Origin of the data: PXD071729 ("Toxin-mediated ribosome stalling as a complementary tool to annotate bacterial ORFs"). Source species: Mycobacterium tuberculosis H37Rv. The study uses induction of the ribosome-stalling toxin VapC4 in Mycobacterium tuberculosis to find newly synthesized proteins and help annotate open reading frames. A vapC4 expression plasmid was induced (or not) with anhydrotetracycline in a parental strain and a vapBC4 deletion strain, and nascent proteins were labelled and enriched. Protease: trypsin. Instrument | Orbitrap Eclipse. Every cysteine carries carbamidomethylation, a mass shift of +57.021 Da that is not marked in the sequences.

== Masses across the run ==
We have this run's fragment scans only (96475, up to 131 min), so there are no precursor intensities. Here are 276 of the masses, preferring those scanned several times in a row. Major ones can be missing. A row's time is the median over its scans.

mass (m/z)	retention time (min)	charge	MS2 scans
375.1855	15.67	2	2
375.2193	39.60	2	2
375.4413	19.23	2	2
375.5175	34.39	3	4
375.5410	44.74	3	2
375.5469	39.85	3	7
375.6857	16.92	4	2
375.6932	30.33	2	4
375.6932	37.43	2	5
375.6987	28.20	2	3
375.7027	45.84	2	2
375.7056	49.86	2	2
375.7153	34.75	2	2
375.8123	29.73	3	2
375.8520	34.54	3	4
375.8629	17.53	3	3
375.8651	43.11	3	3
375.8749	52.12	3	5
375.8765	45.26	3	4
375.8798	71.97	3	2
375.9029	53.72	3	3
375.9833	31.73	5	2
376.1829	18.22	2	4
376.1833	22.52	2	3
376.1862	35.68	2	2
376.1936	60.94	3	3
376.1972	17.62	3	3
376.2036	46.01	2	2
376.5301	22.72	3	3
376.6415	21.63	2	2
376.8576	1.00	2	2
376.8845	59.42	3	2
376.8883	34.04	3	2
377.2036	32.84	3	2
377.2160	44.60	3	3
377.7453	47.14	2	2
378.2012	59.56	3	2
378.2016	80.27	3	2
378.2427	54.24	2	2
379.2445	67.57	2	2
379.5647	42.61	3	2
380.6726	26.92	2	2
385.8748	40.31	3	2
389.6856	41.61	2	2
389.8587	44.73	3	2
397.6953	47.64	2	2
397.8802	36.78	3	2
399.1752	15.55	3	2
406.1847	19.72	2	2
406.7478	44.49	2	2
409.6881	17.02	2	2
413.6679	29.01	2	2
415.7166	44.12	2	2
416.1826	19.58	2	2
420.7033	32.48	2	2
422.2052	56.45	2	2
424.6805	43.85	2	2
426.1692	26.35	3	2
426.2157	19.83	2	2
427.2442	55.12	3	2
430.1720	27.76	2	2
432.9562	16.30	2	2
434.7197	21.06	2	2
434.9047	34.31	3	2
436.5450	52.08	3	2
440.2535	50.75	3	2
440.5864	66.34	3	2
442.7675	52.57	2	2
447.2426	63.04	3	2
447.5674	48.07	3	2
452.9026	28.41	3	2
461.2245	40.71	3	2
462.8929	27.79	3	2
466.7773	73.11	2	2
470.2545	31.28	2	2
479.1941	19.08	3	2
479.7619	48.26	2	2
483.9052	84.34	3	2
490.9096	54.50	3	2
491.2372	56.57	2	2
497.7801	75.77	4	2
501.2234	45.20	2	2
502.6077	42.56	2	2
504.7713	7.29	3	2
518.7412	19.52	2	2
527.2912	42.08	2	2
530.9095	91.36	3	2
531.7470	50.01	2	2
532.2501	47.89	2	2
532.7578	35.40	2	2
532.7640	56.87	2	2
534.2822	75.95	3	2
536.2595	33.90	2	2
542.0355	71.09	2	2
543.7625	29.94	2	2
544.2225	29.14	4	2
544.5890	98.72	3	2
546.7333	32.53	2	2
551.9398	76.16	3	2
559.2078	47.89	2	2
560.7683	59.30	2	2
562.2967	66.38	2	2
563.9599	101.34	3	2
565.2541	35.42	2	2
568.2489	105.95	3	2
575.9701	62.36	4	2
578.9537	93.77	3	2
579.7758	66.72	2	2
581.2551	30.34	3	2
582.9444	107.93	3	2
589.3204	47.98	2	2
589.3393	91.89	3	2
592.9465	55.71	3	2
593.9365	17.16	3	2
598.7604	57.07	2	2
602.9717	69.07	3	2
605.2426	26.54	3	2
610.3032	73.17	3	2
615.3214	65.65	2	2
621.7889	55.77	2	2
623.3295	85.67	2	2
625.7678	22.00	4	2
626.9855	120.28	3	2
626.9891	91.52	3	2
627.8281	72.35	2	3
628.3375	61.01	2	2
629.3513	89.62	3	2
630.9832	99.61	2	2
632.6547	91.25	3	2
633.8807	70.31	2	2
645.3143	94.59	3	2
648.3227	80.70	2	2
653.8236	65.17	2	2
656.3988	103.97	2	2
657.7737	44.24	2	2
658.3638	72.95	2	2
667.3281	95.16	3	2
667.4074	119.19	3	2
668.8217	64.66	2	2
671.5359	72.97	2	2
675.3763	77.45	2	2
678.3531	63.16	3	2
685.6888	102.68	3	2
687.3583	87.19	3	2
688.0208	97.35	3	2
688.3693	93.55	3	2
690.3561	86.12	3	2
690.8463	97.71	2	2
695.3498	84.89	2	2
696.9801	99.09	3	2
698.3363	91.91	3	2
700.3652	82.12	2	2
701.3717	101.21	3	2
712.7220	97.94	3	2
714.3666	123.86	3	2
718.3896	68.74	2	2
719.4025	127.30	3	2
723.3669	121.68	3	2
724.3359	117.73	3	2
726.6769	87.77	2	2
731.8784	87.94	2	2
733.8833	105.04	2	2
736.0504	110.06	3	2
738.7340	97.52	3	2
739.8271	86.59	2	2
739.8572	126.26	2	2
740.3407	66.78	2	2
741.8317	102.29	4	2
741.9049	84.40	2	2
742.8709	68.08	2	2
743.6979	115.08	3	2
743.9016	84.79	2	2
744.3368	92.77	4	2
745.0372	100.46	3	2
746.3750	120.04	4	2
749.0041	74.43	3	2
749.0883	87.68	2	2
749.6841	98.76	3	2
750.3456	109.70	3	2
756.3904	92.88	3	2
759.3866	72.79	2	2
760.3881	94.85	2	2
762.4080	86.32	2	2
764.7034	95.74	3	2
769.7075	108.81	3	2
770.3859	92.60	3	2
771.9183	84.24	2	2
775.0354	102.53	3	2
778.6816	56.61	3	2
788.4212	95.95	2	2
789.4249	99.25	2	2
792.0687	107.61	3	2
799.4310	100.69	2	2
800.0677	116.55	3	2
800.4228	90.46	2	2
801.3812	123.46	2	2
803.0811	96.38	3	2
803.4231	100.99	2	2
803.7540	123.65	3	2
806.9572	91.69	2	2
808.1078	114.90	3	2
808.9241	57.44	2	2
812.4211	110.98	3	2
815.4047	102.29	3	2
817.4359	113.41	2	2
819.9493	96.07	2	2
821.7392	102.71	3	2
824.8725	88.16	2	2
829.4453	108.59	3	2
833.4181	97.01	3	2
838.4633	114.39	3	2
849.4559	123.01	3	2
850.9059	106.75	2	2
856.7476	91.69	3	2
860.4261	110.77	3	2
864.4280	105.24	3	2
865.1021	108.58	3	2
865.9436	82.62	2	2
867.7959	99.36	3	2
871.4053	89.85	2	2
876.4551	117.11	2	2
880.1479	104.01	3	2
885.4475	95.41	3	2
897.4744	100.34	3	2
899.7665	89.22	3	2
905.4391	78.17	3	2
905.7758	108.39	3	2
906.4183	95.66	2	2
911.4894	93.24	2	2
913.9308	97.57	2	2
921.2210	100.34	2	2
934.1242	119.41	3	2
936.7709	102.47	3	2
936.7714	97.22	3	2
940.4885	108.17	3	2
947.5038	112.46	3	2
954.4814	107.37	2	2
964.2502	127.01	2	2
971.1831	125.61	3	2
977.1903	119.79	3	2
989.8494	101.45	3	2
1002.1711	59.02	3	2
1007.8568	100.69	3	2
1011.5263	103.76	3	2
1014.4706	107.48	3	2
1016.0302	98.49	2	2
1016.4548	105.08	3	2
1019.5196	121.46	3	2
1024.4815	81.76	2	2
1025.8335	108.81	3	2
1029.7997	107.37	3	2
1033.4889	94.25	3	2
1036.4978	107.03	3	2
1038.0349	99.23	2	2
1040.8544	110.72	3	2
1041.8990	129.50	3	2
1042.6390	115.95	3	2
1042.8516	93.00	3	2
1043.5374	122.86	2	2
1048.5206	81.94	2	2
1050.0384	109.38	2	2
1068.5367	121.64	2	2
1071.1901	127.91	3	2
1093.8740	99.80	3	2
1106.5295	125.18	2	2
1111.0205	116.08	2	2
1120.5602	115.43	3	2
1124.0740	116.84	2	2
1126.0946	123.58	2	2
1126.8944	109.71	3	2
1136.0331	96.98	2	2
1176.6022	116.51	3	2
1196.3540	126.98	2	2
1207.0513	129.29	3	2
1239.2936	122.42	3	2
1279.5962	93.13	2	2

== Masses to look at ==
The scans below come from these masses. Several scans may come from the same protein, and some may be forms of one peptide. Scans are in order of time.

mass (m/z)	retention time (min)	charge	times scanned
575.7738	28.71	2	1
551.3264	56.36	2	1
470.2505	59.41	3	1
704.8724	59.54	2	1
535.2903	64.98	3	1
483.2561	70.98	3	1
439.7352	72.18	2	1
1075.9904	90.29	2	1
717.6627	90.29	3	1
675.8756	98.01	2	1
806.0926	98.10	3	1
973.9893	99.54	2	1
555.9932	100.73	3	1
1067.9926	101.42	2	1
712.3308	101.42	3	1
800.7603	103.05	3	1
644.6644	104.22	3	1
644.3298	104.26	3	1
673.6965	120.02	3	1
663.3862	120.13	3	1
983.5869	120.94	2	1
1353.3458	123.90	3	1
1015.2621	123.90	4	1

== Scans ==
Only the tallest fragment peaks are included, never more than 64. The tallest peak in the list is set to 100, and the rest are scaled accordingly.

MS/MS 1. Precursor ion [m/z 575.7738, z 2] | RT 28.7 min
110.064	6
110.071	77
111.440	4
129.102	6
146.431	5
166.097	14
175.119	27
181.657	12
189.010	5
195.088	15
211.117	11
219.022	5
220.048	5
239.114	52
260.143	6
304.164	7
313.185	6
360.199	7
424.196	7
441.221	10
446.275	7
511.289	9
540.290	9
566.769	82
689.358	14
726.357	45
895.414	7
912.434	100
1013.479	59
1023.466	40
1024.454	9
Matched peaks: 175.119 y(1) +R, 304.164 y(2) +E, 441.221 y(3) +H, 540.290 y(4) +V, 726.357 y(6) +GE, 912.434 y(7) +W, 1013.479 y(8) +T, 239.114 b(2) +HT, 424.196 b(7)²⁺, 895.414 y(7)-NH3, 211.117 a(2), 566.769 precursor-H2O²⁺, 110.071 immonium H
Candidate sequences:
1. HTWGEVHER [99%]

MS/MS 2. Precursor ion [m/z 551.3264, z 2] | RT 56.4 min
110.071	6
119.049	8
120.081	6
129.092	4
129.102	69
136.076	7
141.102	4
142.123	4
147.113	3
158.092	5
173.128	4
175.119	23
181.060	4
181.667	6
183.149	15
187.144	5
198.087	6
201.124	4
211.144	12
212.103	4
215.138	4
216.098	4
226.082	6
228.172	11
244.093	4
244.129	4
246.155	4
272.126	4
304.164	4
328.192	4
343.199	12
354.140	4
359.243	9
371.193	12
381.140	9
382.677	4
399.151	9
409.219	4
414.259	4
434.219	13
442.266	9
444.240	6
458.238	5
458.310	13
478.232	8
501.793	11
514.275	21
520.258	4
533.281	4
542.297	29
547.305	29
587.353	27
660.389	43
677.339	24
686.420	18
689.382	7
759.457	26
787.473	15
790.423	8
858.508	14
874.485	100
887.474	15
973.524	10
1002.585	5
Matched peaks: 175.119 y(1) +R, 434.219 y(4) +MAG, 547.305 y(5) +I, 660.389 y(6) +I, 759.457 y(7) +V, 874.485 y(8) +D, 1002.585 y(9) +K, 501.793 y(9)²⁺, 228.172 b(2) +VK, 343.199 b(3) +D, 442.266 b(4) +V, 158.092 y(1)-NH3, 211.144 b(2)-NH3
Candidate sequences:
1. VKDVIIMAGR [99%]

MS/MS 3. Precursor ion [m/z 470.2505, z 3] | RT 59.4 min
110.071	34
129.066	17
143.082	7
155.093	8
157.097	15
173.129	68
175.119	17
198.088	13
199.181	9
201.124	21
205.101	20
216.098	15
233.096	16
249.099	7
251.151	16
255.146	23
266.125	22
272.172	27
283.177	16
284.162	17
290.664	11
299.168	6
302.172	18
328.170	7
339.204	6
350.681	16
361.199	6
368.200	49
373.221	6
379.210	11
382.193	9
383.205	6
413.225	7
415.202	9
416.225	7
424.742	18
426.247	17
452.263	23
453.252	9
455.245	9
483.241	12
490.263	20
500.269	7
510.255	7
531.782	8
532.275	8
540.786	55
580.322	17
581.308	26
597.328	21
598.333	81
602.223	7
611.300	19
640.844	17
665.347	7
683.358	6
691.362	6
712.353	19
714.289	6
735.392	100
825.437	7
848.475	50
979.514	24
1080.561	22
Matched peaks: 175.119 y(1) +R, 272.172 y(2) +P, 373.221 y(3) +T, 598.333 y(5) +QP, 735.392 y(6) +H, 368.200 y(6)²⁺, 848.475 y(7) +L, 424.742 y(7)²⁺, 979.514 y(8) +M, 490.263 y(8)²⁺, 1080.561 y(9) +T, 540.786 y(9)²⁺, 597.328 y(10)²⁺ +L, 640.844 y(11)²⁺ +S, 129.066 b(2) +GA, 216.098 b(3) +S, 255.146 y(2)-NH3, 452.263 y(4)-H2O, 580.322 y(5)-H2O, 581.308 y(5)-NH3, 290.664 y(5)-H2O²⁺, 416.225 y(7)-NH3²⁺, 531.782 y(9)-H2O²⁺, 532.275 y(9)-NH3²⁺, 198.088 b(3)-H2O, 510.255 b(10)-NH3²⁺, 173.129 SL-CO internal, 201.124 SL internal, 205.101 TM-CO internal, 233.096 TM internal, 251.151 LH internal, 266.125 HQ internal, 284.162 SLT-H2O internal, 302.172 SLT internal, 379.210 LHQ internal, 382.193 MLH internal, 483.241 TMLH internal, 110.071 immonium H
Candidate sequences:
1. GASLTMLHQPTPR [99%]

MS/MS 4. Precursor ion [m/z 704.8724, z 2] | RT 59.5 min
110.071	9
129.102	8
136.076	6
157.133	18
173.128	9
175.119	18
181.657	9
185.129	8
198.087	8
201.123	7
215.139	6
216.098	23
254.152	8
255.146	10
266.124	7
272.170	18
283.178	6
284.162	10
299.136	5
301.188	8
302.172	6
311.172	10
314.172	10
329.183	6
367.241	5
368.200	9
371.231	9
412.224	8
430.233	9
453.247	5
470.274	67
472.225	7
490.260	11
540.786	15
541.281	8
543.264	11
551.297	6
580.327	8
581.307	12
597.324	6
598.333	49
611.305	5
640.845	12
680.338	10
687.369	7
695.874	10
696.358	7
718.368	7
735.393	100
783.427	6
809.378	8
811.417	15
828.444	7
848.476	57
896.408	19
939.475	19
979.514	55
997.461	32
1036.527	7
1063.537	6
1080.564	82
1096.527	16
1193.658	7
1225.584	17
Same neutral mass as scan 3, at another charge and at about the same time. Recurring here: scan 3's y(6)²⁺, y(7), y(8), y(8)²⁺, y(9), y(9)²⁺, y(10)²⁺ and y(11)²⁺.
Matched peaks: 175.119 y(1) +R, 272.170 y(2) +P, 470.274 y(4) +PT, 598.333 y(5) +Q, 735.393 y(6) +H, 368.200 y(6)²⁺, 848.476 y(7) +L, 979.514 y(8) +M, 490.260 y(8)²⁺, 1080.564 y(9) +T, 540.786 y(9)²⁺, 1193.658 y(10) +L, 597.324 y(10)²⁺, 640.845 y(11)²⁺ +S, 216.098 b(3) +GAS, 329.183 b(4) +L, 430.233 b(5) +T, 811.417 b(8) +MLH, 939.475 b(9) +Q, 1036.527 b(10) +P, 255.146 y(2)-NH3, 453.247 y(4)-NH3, 580.327 y(5)-H2O, 581.307 y(5)-NH3, 718.368 y(6)-NH3, 1063.537 y(9)-NH3, 198.087 b(3)-H2O, 311.172 b(4)-H2O, 412.224 b(5)-H2O, 543.264 b(6)-H2O, 301.188 a(4), 695.874 precursor-H2O²⁺, 696.358 precursor-NH3²⁺, 173.128 SL-CO internal, 201.123 SL internal, 215.139 LT internal, 266.124 HQ internal, 284.162 SLT-H2O internal, 302.172 SLT internal, 110.071 immonium H
Candidate sequences:
1. GASLTMLHQPTPR [99%]
Probably mixed in: AIEVTSEEVYNR, 2+, precursor 705.35. Ions: 185.129 b(2), 314.172 b(3), 551.297 y(4), 680.338 y(5), 809.378 y(6), 896.408 y(7), 997.461 y(8), 1096.527 y(9)

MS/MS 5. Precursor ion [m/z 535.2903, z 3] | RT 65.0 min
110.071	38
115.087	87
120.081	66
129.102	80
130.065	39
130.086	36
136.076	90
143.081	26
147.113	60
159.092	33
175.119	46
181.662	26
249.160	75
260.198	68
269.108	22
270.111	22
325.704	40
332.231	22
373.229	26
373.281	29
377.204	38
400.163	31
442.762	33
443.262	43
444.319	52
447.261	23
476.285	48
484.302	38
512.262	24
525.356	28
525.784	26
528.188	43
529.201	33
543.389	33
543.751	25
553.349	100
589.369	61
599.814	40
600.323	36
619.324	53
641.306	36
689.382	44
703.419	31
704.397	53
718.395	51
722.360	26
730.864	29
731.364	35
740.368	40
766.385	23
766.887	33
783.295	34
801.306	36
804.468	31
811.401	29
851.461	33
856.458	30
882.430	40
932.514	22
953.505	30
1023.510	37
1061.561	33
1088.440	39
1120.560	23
Matched peaks: 175.119 y(1) +R, 476.285 y(4) +STL, 589.369 y(5) +L, 704.397 y(6) +D, 851.461 y(7) +F, 1023.510 y(9) +GD, 512.262 y(9)²⁺, 1120.560 y(10) +P, 484.302 b(4), 377.204 b(7)²⁺ +PGD, 120.081 immonium F
Candidate sequences:
1. RQAKPGDFDLSTLR [99%]
Probably mixed in: AAFDHEQTCVAIIK, 3+, precursor 534.94. Ions: 143.081 b(2), 147.113 y(1), 260.198 y(2), 373.281 y(3), 444.319 y(4), 543.389 y(5), 703.419 y(6), 804.468 y(7)

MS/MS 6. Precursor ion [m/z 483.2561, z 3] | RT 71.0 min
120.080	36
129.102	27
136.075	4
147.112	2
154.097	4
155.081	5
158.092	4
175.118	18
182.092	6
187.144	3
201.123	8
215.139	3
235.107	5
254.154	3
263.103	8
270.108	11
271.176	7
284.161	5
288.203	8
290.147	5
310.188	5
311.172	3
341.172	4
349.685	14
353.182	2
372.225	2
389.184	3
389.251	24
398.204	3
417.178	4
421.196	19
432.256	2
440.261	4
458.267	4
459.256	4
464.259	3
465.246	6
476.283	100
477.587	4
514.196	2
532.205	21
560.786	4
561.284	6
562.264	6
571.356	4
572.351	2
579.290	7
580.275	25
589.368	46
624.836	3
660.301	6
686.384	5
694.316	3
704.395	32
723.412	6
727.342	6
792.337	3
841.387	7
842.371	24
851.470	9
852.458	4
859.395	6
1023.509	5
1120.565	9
Relative to scan 5, the neutral mass is about 156.10 Da lighter. Recurring here: that scan's y(1), y(4), y(5), y(6), y(7), y(9) and y(10).
Matched peaks: 175.118 y(1) +R, 288.203 y(2) +L, 389.251 y(3) +T, 476.283 y(4) +S, 589.368 y(5) +L, 704.395 y(6) +D, 851.470 y(7) +F, 1023.509 y(9) +GD, 1120.565 y(10) +P, 560.786 y(10)²⁺, 624.836 y(11)²⁺ +K, 859.395 b(8), 158.092 y(1)-NH3, 271.176 y(2)-NH3, 372.225 y(3)-NH3, 459.256 y(4)-NH3, 571.356 y(5)-H2O, 686.384 y(6)-H2O, 182.092 b(2)-H2O, 310.188 b(3)-H2O, 311.172 b(3)-NH3, 464.259 b(5)-H2O, 465.246 b(5)-NH3, 579.290 b(6)-H2O, 580.275 b(6)-NH3, 290.147 b(6)-H2O²⁺, 727.342 b(7)-NH3, 841.387 b(8)-H2O, 842.371 b(8)-NH3, 421.196 b(8)-H2O²⁺, 155.081 PG internal, 187.144 TL-CO internal, 201.123 LS internal, 215.139 TL internal, 235.107 DF-CO internal, 263.103 DF internal, 270.108 PGD internal, 398.204 KPGD internal, 417.178 PGDF internal, 532.205 PGDFD internal, 120.080 immonium F
Candidate sequences:
1. QAKPGDFDLSTLR [99%]

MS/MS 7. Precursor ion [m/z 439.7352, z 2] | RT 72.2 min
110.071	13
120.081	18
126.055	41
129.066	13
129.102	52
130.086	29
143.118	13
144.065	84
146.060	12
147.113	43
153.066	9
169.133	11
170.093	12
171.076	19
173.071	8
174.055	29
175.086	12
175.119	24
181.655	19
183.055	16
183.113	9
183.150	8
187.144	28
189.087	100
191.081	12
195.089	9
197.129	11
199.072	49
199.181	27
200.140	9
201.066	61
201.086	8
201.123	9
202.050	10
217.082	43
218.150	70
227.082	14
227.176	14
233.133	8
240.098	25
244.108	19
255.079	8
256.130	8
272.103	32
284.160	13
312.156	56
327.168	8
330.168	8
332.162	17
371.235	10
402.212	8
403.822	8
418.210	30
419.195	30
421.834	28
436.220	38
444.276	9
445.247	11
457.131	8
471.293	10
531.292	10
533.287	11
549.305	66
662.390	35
Matched peaks: 147.113 y(1) +K, 218.150 y(2) +A, 436.220 y(3) +W[Dioxidation], 549.305 y(4) +L, 662.390 y(5) +L, 217.082 b(2) +DT, 330.168 b(3) +L, 129.102 y(1)-H2O, 130.086 y(1)-NH3, 200.140 y(2)-H2O, 201.123 y(2)-NH3, 418.210 y(3)-H2O, 419.195 y(3)-NH3, 531.292 y(4)-H2O, 199.072 b(2)-H2O, 312.156 b(3)-H2O, 189.087 a(2), 445.247 LLW[Dioxidation] internal
Candidate sequences:
1. DTLLW[Dioxidation]AK [90%]

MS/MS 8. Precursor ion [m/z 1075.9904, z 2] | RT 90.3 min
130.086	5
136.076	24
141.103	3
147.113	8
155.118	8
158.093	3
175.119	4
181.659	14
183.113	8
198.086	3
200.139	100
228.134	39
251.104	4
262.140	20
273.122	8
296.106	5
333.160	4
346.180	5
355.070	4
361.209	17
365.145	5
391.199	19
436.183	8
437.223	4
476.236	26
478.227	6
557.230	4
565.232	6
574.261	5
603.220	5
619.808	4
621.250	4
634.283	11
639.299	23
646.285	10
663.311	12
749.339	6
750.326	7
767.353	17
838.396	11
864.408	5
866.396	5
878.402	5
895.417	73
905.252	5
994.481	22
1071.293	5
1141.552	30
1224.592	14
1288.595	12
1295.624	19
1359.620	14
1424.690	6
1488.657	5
Matched peaks: 147.113 y(1) +K, 262.140 y(2) +D, 361.209 y(3) +V, 476.236 y(4) +D, 639.299 y(5) +Y, 767.353 y(6) +Q, 838.396 y(7) +A, 895.417 y(8) +G, 994.481 y(9) +V, 1141.552 y(10) +F, 1288.595 y(11) +M[Oxidation], 1359.620 y(12) +A, 1488.657 y(13) +E, 228.134 b(2) +NI, 391.199 b(3) +Y, 478.227 b(4) +S, 663.311 b(6) +NA, 130.086 y(1)-NH3, 749.339 y(6)-H2O, 750.326 y(6)-NH3, 1224.592 y(11)-CH4SO, 1295.624 y(12)-CH4SO, 574.261 b(5)-H2O, 646.285 b(6)-NH3, 200.139 a(2), 251.104 YS internal, 273.122 SNA internal, 365.145 YSN internal, 436.183 YSNA internal, 136.076 immonium Y
Candidate sequences:
1. NIYSNAEAM[Oxidation]FVGAQYDVDK [99%]

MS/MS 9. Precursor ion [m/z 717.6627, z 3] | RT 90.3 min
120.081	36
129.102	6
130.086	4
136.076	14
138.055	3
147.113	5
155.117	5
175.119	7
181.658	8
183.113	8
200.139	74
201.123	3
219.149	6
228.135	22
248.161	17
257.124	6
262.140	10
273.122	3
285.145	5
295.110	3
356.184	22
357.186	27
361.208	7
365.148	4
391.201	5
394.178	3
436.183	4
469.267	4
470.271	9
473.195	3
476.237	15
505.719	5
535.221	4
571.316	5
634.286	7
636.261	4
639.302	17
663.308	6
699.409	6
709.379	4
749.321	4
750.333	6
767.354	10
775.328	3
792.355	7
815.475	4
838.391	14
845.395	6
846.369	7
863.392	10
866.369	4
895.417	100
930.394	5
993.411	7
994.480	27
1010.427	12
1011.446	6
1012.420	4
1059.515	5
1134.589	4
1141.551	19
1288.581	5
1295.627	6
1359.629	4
The same neutral mass as scan 8, at another charge and at about the same time. Shared peaks include that scan's y(5), y(6), y(7), y(8), y(9), y(10), y(11) and y(12).
Matched peaks: 147.113 y(1) +K, 262.140 y(2) +D, 361.208 y(3) +V, 476.237 y(4) +D, 639.302 y(5) +Y, 767.354 y(6) +Q, 838.391 y(7) +A, 895.417 y(8) +G, 994.480 y(9) +V, 1141.551 y(10) +F, 1288.581 y(11) +M[Oxidation], 1359.629 y(12) +A, 228.135 b(2) +NI, 391.201 b(3) +Y, 663.308 b(6) +SNA, 792.355 b(7) +E, 863.392 b(8) +A, 1010.427 b(9) +M[Oxidation], 129.102 y(1)-H2O, 130.086 y(1)-NH3, 750.333 y(6)-NH3, 1295.627 y(12)-CH4SO, 775.328 b(7)-NH3, 846.369 b(8)-NH3, 993.411 b(9)-NH3, 200.139 a(2), 257.124 GAQ internal, 273.122 SNA internal, 295.110 M[Oxidation]F internal, 365.148 YSN internal, 394.178 M[Oxidation]FV internal, 436.183 YSNA internal, 120.081 immonium F, 136.076 immonium Y
Candidate sequences:
1. NIYSNAEAM[Oxidation]FVGAQYDVDK [99%]

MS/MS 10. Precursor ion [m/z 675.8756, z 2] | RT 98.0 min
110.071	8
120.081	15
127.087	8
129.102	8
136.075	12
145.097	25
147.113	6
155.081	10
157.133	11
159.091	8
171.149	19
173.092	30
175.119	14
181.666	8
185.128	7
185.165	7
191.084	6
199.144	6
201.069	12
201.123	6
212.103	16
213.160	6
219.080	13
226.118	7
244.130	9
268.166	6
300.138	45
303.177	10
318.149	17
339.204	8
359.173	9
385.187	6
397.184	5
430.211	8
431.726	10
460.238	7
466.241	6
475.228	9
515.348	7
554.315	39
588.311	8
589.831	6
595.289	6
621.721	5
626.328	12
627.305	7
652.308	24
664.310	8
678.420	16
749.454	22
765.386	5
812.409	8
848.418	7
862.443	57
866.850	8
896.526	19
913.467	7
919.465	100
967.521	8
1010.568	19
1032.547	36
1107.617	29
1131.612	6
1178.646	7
Matched peaks: 147.113 y(1) +K, 515.348 y(5), 678.420 y(6) +Y, 749.454 y(7) +A, 896.526 y(8) +F, 1010.568 y(9) +N, 1107.617 y(10) +P, 554.315 y(10)²⁺, 1178.646 y(11) +A, 589.831 y(11)²⁺, 173.092 b(2) +TA, 244.130 b(3) +A, 129.102 y(1)-H2O, 201.123 y(2)-NH3, 155.081 b(2)-H2O, 226.118 b(3)-H2O, 145.097 a(2), 359.173 PNF internal, 430.211 APNF internal, 664.310 PNFAYA internal, 120.081 immonium F, 136.075 immonium Y
Candidate sequences:
1. TAAPNFAYALLAK [99%]

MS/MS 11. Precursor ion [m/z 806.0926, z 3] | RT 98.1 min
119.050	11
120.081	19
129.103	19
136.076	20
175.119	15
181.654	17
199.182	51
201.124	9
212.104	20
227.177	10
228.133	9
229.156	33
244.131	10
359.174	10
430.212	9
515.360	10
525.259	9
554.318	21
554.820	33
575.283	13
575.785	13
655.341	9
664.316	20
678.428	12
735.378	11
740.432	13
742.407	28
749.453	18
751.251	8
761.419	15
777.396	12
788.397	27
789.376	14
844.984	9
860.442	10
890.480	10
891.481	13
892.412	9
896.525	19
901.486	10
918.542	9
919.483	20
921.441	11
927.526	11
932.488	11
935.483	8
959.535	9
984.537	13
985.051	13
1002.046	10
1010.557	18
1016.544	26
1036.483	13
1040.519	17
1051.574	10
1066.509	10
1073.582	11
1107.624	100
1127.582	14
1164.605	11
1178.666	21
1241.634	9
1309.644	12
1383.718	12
Compared with scan 10, this peptide measures about 1065.52 Da heavier. Shared peaks include scan 10's y(5), y(6), y(7), y(8), y(9), y(10), y(10)²⁺ and y(11). Moved by the same mass: scan 10's b(3) to 1309.644 (b(12) here).
Matched peaks: 515.360 y(5), 678.428 y(6) +Y, 749.453 y(7) +A, 896.525 y(8) +F, 1010.557 y(9) +N, 1107.624 y(10) +P, 554.318 y(10)²⁺, 1178.666 y(11) +A, 227.177 b(2) +LI, 761.419 b(6), 919.483 b(8) +GT, 1066.509 b(9) +M[Oxidation], 1309.644 b(12) +TAA, 129.103 y(1)-H2O, 201.124 y(2)-NH3, 901.486 b(8)-H2O, 525.259 b(9)-NH3²⁺, 575.283 b(10)-H2O²⁺, 575.785 b(10)-NH3²⁺, 199.182 a(2), 212.104 PN internal, 244.131 DK internal, 359.174 PNF internal, 430.212 APNF internal, 120.081 immonium F, 136.076 immonium Y
Candidate sequences:
1. LIDKYQGTM[Oxidation]TAAPNFAYALLAK [99%]

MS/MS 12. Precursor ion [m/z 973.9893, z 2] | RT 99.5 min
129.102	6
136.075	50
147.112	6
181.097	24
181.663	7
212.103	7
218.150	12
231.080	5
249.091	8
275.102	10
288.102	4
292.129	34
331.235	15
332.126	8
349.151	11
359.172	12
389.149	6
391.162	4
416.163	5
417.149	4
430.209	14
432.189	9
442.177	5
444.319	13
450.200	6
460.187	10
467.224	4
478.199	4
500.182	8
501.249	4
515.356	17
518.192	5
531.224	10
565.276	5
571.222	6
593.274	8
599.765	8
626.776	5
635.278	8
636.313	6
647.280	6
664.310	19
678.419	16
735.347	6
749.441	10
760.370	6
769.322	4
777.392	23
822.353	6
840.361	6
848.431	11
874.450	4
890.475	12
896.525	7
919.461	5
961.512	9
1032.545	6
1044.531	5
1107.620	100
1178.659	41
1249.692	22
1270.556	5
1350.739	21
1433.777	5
Relative to scan 11, the neutral mass is about 469.29 Da lighter. The peaks in common include that scan's y(5), y(6), y(8), y(10) and y(11). Shifted by that mass: that scan's b(6) to 292.129 (b(2) here), b(8) to 450.200 (b(4) here), b(12) to 840.361 (b(8) here).
Matched peaks: 147.112 y(1) +K, 218.150 y(2) +A, 331.235 y(3) +L, 444.319 y(4) +L, 515.356 y(5) +A, 678.419 y(6) +Y, 896.525 y(8) +FA, 1107.620 y(10) +PN, 1178.659 y(11) +A, 1249.692 y(12) +A, 1350.739 y(13) +T, 292.129 b(2) +YQ, 349.151 b(3) +G, 450.200 b(4) +T, 769.322 b(7) +M[Oxidation]TA, 840.361 b(8) +A, 129.102 y(1)-H2O, 1433.777 y(14)-CH4SO, 275.102 b(2)-NH3, 332.126 b(3)-NH3, 432.189 b(4)-H2O, 822.353 b(8)-H2O, 212.103 PN internal, 231.080 TM[Oxidation]-H2O internal, 249.091 TM[Oxidation] internal, 359.172 PNF internal, 391.162 M[Oxidation]TAA internal, 430.209 APNF internal, 593.274 PNFAY internal, 664.310 PNFAYA internal, 136.075 immonium Y
Candidate sequences:
1. YQGTM[Oxidation]TAAPNFAYALLAK [99%]

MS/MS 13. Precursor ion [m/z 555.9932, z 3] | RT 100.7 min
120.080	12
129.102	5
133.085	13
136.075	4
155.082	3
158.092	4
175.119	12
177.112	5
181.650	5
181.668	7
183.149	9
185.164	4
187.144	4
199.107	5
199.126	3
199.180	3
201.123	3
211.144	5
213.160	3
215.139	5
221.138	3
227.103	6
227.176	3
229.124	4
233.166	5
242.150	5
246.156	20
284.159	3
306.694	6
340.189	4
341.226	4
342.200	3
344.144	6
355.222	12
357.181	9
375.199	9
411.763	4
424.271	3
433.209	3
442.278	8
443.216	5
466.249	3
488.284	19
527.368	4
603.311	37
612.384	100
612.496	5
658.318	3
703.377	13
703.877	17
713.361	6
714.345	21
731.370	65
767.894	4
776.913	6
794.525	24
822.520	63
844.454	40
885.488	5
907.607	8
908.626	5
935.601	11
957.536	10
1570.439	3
Matched peaks: 175.119 y(1) +R, 246.156 y(2) +A, 375.199 y(3) +E, 488.284 y(4) +L, 603.311 y(5) +D, 731.370 y(6) +Q, 844.454 y(7) +L, 957.536 y(8) +L, 341.226 b(3) +RLA, 442.278 b(4) +T, 612.384 b(6) +LG, 306.694 b(6)²⁺, 355.222 b(7)²⁺ +P, 822.520 b(8) +L, 411.763 b(8)²⁺, 935.601 b(9) +L, 158.092 y(1)-NH3, 713.361 y(6)-H2O, 714.345 y(6)-NH3, 424.271 b(4)-H2O, 794.525 a(8), 907.607 a(9), 155.082 GP internal, 183.149 PL-CO internal, 187.144 TL-CO internal, 199.180 LL-CO internal, 211.144 PL internal, 215.139 TL internal, 227.176 LL internal, 242.150 LQ internal
Candidate sequences:
1. RLATLGPLLQDLEAR [99%]

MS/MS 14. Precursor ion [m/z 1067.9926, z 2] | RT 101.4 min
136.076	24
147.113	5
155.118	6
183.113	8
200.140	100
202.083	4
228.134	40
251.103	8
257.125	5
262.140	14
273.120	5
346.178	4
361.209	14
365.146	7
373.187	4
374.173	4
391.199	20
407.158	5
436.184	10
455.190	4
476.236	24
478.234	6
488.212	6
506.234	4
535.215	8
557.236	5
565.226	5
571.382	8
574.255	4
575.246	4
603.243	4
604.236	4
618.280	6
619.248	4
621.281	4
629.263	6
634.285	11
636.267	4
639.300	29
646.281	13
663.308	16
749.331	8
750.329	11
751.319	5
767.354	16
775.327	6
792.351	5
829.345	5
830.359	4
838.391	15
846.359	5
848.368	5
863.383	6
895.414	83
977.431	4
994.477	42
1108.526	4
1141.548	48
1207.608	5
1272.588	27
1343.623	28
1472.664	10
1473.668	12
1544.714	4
Relative to scan 8, this peptide measures about 16.00 Da lighter. Shared peaks include that scan's y(3), y(4), y(5), y(6), y(7), y(8), y(9) and y(10). Shifted by that mass: scan 8's y(11) to 1272.588, y(12) to 1343.623, y(13) to 1472.664.
Matched peaks: 147.113 y(1) +K, 262.140 y(2) +D, 361.209 y(3) +V, 476.236 y(4) +D, 639.300 y(5) +Y, 767.354 y(6) +Q, 838.391 y(7) +A, 895.414 y(8) +G, 994.477 y(9) +V, 1141.548 y(10) +F, 1272.588 y(11) +M, 1343.623 y(12) +A, 1472.664 y(13) +E, 228.134 b(2) +NI, 391.199 b(3) +Y, 478.234 b(4) +S, 663.308 b(6) +NA, 792.351 b(7) +E, 863.383 b(8) +A, 621.281 y(5)-H2O, 750.329 y(6)-NH3, 373.187 b(3)-H2O, 374.173 b(3)-NH3, 574.255 b(5)-H2O, 575.246 b(5)-NH3, 646.281 b(6)-NH3, 775.327 b(7)-NH3, 846.359 b(8)-NH3, 200.140 a(2), 202.083 SN internal, 251.103 YS internal, 257.125 GAQ internal, 273.120 SNA internal, 365.146 YSN internal, 407.158 QYD internal, 436.184 YSNA internal, 136.076 immonium Y, 1473.668 y(13) isotope
Candidate sequences:
1. NIYSNAEAMFVGAQYDVDK [99%]

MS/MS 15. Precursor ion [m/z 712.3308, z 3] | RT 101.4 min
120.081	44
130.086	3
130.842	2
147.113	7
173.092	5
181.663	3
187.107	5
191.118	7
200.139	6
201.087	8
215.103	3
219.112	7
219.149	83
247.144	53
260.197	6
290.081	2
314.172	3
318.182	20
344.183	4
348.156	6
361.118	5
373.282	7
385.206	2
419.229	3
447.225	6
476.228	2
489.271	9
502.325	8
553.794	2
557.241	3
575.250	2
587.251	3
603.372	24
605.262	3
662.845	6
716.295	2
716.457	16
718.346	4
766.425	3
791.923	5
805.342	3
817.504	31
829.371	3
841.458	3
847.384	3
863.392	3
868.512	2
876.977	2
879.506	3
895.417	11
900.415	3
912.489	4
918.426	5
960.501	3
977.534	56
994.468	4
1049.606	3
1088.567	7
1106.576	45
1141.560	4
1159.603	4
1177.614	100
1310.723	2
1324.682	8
The same neutral mass as scan 14, in a different charge state and at about the same time. Recurring here: that scan's b(8), y(1), y(4), y(8), y(9) and y(10).
Matched peaks: 147.113 y(1) +K, 476.228 y(4) +DVD, 895.417 y(8), 994.468 y(9) +V, 1141.560 y(10) +F, 829.371 y(15)²⁺, 863.392 b(8), 130.086 y(1)-NH3, 344.183 y(3)-NH3, 575.250 b(5)-NH3, 200.139 a(2), 120.081 immonium F
Candidate sequences:
1. NIYSNAEAMFVGAQYDVDK [90%]
Probably mixed in: VFAECTITELLK, 2+, precursor 712.38. Ions: 247.144 b(2), 260.197 y(2), 318.182 b(3), 373.282 y(3), 447.225 b(4), 502.325 y(4), 603.372 y(5), 716.457 y(6), 817.504 y(7), 977.534 y(8), 1106.576 y(9), 1177.614 y(10), 1324.682 y(11)

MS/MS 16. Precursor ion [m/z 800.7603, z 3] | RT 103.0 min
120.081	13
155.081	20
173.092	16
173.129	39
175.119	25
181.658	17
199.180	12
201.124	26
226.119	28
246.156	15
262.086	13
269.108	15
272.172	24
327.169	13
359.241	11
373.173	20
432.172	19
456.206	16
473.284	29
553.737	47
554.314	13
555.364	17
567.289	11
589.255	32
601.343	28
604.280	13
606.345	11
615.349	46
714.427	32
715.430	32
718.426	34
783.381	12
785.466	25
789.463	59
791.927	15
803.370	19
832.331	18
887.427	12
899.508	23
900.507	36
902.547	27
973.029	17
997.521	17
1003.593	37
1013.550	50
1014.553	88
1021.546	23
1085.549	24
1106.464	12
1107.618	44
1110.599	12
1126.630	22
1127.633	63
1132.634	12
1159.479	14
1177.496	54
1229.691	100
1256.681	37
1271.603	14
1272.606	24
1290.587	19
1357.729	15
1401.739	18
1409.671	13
Matched peaks: 1107.618 y(10), 554.314 y(10)²⁺, 791.927 y(15)²⁺, 201.124 y(2)-NH3, 615.349 b(5)-H2O, 567.289 b(10)-H2O²⁺, 199.180 a(2), 120.081 immonium F
Candidate sequences:
1. LIDKYQGTMTAAPNFAYALLAK [60%]
2. other [40%]

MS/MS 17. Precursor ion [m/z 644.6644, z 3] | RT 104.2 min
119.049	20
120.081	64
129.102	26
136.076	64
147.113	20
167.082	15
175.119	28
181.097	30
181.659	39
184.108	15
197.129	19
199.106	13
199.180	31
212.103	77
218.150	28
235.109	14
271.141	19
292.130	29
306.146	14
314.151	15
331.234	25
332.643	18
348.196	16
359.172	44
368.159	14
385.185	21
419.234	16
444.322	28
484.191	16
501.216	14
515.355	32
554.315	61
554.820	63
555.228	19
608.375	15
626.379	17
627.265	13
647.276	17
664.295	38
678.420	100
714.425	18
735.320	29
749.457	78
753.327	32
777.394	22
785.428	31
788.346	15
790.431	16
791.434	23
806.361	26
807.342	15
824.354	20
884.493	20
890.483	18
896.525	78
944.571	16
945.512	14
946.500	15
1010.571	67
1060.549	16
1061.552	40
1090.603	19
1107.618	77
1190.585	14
Matched peaks: 147.113 y(1) +K, 218.150 y(2) +A, 331.234 y(3) +L, 444.322 y(4) +L, 515.355 y(5) +A, 678.420 y(6) +Y, 749.457 y(7) +A, 896.525 y(8) +F, 1010.571 y(9) +N, 1107.618 y(10) +P, 554.315 y(10)²⁺, 292.130 b(2) +YQ, 753.327 b(7), 824.354 b(8) +A, 129.102 y(1)-H2O, 1090.603 y(10)-NH3, 735.320 b(7)-H2O, 807.342 b(8)-NH3, 184.108 PN-CO internal, 212.103 PN internal, 235.109 AY internal, 306.146 AYA internal, 359.172 PNF internal, 120.081 immonium F, 136.076 immonium Y, 554.820 y(10)²⁺ isotope
Candidate sequences:
1. YQGTMTAAPNFAYALLAK isolated at M+1 [99%]

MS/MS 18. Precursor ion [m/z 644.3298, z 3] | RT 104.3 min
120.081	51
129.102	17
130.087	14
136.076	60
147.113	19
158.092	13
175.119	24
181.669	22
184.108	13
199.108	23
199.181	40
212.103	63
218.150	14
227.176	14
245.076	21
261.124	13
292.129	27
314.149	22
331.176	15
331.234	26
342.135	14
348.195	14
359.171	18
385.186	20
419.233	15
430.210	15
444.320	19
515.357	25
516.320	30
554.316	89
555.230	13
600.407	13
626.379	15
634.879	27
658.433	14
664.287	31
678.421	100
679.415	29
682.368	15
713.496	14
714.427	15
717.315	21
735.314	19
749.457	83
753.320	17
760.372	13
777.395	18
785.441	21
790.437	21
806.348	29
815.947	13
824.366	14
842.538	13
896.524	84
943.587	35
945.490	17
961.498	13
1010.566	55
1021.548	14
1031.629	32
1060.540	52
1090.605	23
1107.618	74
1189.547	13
Compared with scan 12, the neutral mass is about 16.00 Da lighter. Shared peaks include that scan's y(1), y(2), y(3), y(4), y(5), y(6), y(8) and y(10). Moved by the same mass: that scan's b(7) to 753.320, b(8) to 824.366.
Matched peaks: 147.113 y(1) +K, 218.150 y(2) +A, 331.234 y(3) +L, 444.320 y(4) +L, 515.357 y(5) +A, 678.421 y(6) +Y, 749.457 y(7) +A, 896.524 y(8) +F, 1010.566 y(9) +N, 1107.618 y(10) +P, 554.316 y(10)²⁺, 292.129 b(2) +YQ, 753.320 b(7), 824.366 b(8) +A, 129.102 y(1)-H2O, 130.087 y(1)-NH3, 1090.605 y(10)-NH3, 735.314 b(7)-H2O, 806.348 b(8)-H2O, 184.108 PN-CO internal, 199.181 LL-CO internal, 212.103 PN internal, 227.176 LL internal, 348.195 YAL internal, 359.171 PNF internal, 430.210 APNF internal, 120.081 immonium F, 136.076 immonium Y
Candidate sequences:
1. YQGTMTAAPNFAYALLAK [99%]

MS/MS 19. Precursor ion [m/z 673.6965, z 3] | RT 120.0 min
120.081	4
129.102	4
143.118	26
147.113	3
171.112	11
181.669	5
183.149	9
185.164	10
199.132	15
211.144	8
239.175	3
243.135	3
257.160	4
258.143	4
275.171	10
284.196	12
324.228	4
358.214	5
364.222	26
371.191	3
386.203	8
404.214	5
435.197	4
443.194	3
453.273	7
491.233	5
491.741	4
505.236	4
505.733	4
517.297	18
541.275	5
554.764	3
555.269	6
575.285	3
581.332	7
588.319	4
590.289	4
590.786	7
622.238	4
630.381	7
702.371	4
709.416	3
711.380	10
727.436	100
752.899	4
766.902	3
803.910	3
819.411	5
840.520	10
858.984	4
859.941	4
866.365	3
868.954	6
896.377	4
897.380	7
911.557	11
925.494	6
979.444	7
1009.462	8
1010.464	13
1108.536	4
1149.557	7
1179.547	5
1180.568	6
Matched peaks: 147.113 y(1) +K, 275.171 y(2) +Q, 404.214 y(3) +E, 517.297 y(4) +L, 630.381 y(5) +I, 727.436 y(6) +P, 364.222 y(6)²⁺, 840.520 y(7) +I, 911.557 y(8) +A, 171.112 b(2) +AV, 284.196 b(3) +I, 896.377 b(8), 1009.462 b(9) +L, 1108.536 b(10) +V, 129.102 y(1)-H2O, 257.160 y(2)-H2O, 258.143 y(2)-NH3, 386.203 y(3)-H2O, 709.416 y(6)-H2O, 859.941 y(15)-NH3²⁺, 143.118 a(2), 183.149 IP-CO internal, 211.144 IP internal, 243.135 LE internal, 324.228 IPI internal, 358.214 PFL internal, 371.191 LEQ internal, 453.273 PILE internal, 581.332 PILEQ internal, 120.081 immonium F
Candidate sequences:
1. AVIVSEPFLVAIPILEQK, carrying an iron(III) ion in place of three protons (+52.911 Da) at an undetermined site [90%]

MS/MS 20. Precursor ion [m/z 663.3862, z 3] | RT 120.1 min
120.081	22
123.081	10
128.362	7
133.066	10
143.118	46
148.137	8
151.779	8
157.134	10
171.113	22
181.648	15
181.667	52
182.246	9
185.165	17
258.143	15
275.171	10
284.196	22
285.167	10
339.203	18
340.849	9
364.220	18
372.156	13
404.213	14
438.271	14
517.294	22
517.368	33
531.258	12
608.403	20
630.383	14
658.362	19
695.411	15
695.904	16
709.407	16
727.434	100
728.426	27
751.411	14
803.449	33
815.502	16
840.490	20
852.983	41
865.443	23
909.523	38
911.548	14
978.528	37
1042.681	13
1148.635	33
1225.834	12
Against scan 19, the neutral mass is about 30.93 Da lighter. Shared peaks include scan 19's b(3), y(2), y(3), y(4), y(5), y(6), y(6)²⁺ and y(8). Moved by the same mass: that scan's b(8) to 865.443, b(9) to 978.528.
Matched peaks: 275.171 y(2) +QK, 404.213 y(3) +E, 517.294 y(4) +L, 630.383 y(5) +I, 727.434 y(6) +P, 364.220 y(6)²⁺, 911.548 y(8) +AI, 803.449 y(14)²⁺, 852.983 y(15)²⁺ +V, 909.523 y(16)²⁺ +I, 171.113 b(2) +AV, 284.196 b(3) +I, 865.443 b(8), 978.528 b(9) +L, 1148.635 b(11) +VA, 258.143 y(2)-NH3, 751.411 y(13)-NH3²⁺, 143.118 a(2), 120.081 immonium F
Candidate sequences:
1. AVIVSEPFLVAIPILEQK + a sodium ion in place of a proton (+21.982 Da) (site open) [90%]

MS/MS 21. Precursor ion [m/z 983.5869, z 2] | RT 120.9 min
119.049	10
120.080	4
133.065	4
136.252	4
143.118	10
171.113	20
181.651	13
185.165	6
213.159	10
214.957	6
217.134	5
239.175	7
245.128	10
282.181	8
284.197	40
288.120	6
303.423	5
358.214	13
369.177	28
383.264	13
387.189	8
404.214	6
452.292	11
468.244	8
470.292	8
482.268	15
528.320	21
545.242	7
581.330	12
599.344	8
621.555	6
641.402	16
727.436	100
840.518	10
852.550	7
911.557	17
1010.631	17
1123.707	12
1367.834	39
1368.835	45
Relative to scan 20, the neutral mass is about 21.98 Da lighter. Recurring here: that scan's b(2), b(3), y(3), y(6) and y(8).
Matched peaks: 404.214 y(3) +EQK, 727.436 y(6) +PIL, 840.518 y(7) +I, 911.557 y(8) +A, 1010.631 y(9) +V, 1123.707 y(10) +L, 1367.834 y(12) +PF, 171.113 b(2) +AV, 284.197 b(3) +I, 383.264 b(4) +V, 470.292 b(5) +S, 599.344 b(6) +E, 387.189 y(3)-NH3, 452.292 b(5)-H2O, 581.330 b(6)-H2O, 143.118 a(2), 185.165 VI-CO internal, 213.159 VI internal, 217.134 PF-CO internal, 245.128 PF internal, 282.181 AIP internal, 358.214 PFL internal, 528.320 PFLVA internal, 641.402 PFLVAI internal, 120.080 immonium F, 1368.835 y(12) isotope
Candidate sequences:
1. AVIVSEPFLVAIPILEQK [99%]

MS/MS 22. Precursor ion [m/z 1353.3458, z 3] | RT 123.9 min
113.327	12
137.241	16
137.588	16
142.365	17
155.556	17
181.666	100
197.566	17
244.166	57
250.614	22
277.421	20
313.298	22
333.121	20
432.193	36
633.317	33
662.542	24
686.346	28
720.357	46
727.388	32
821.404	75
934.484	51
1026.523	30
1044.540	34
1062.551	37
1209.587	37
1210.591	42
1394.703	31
Matched peaks: 244.166 y(2) +PK, 633.317 y(7), 720.357 y(8) +S, 821.404 y(9) +T, 934.484 y(10) +L, 1062.551 y(11) +Q, 1209.587 y(12) +M[Oxidation], 333.121 b(3) +GM[Oxidation]Q, 432.193 b(4) +V, 1044.540 b(10), 727.388 b(7)-H2O, 1026.523 b(10)-H2O, 1210.591 y(12) isotope
Candidate sequences:
1. GM[Oxidation]QVLTVADLLASDPIGPIEVGEDDLALM[Oxidation]QLTSGSTGSPK [90%]

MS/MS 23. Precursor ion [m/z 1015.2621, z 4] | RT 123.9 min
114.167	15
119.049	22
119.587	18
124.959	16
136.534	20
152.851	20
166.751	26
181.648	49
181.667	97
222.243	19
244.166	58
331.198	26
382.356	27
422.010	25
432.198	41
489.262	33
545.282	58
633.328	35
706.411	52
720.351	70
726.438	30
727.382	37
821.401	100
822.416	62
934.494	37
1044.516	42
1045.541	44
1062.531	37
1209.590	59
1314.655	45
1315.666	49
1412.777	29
Same neutral mass as scan 22, at another charge and at about the same time. Shared peaks include scan 22's b(4), y(2), y(7), y(8), y(9), y(10), y(11) and y(12).
Matched peaks: 244.166 y(2) +PK, 331.198 y(3) +S, 489.262 y(5) +TG, 633.328 y(7) +GS, 720.351 y(8) +S, 821.401 y(9) +T, 934.494 y(10) +L, 1062.531 y(11) +Q, 1209.590 y(12) +M[Oxidation], 1314.655 y(26)²⁺, 432.198 b(4), 545.282 b(5) +L, 1315.666 b(13), 1044.516 y(11)-H2O, 727.382 b(7)-H2O
Candidate sequences:
1. GM[Oxidation]QVLTVADLLASDPIGPIEVGEDDLALM[Oxidation]QLTSGSTGSPK [90%]

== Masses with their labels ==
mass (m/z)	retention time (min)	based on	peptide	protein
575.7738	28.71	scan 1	HTWGEVHER	pks16
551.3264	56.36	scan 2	VKDVIIMAGR	pks16
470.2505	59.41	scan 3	GASLTMLHQPTPR	pks16
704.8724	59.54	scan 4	GASLTMLHQPTPR	pks16
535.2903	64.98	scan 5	RQAKPGDFDLSTLR	pks16
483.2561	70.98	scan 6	QAKPGDFDLSTLR	pks16
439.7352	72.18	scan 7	DTLLW[Dioxidation]AK	pks16
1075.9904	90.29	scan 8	NIYSNAEAM[Oxidation]FVGAQYDVDK	pks16
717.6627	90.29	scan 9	NIYSNAEAM[Oxidation]FVGAQYDVDK	pks16
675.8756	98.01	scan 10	TAAPNFAYALLAK	pks16
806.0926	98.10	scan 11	LIDKYQGTM[Oxidation]TAAPNFAYALLAK	pks16
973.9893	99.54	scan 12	YQGTM[Oxidation]TAAPNFAYALLAK	pks16
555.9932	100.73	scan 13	RLATLGPLLQDLEAR	pks16
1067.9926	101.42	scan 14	NIYSNAEAMFVGAQYDVDK	pks16
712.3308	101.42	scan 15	NIYSNAEAMFVGAQYDVDK	pks16
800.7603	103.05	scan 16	LIDKYQGTMTAAPNFAYALLAK (uncertain)	pks16, if the peptide is right
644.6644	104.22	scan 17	YQGTMTAAPNFAYALLAK isolated at M+1	pks16
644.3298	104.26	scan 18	YQGTMTAAPNFAYALLAK	pks16
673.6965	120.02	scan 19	AVIVSEPFLVAIPILEQK and an iron(III) ion in place of three protons (+52.911 Da), position not fixed by the fragments	pks16
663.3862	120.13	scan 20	AVIVSEPFLVAIPILEQK and a sodium ion in place of a proton (+21.982 Da), position not fixed by the fragments	pks16
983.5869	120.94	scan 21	AVIVSEPFLVAIPILEQK	pks16
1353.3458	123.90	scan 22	GM[Oxidation]QVLTVADLLASDPIGPIEVGEDDLALM[Oxidation]QLTSGSTGSPK	pks16
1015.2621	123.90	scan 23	GM[Oxidation]QVLTVADLLASDPIGPIEVGEDDLALM[Oxidation]QLTSGSTGSPK	pks16

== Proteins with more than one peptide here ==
- Scans 1, 2, 3, 4, 5, 6, 7, 8, 9, 10, 11, 12, 13, 14, 15, 17, 18, 19, 20, 21, 22 and 23: 13 peptides of Putative ligase Rv1013 (pks16, O05598). These scans cover residues 30-38, 78-90, 111-168, 176-194, 234-262, 266-279, 358-372 and 436-445 of its 544 residues. Scan 16 may belong here too.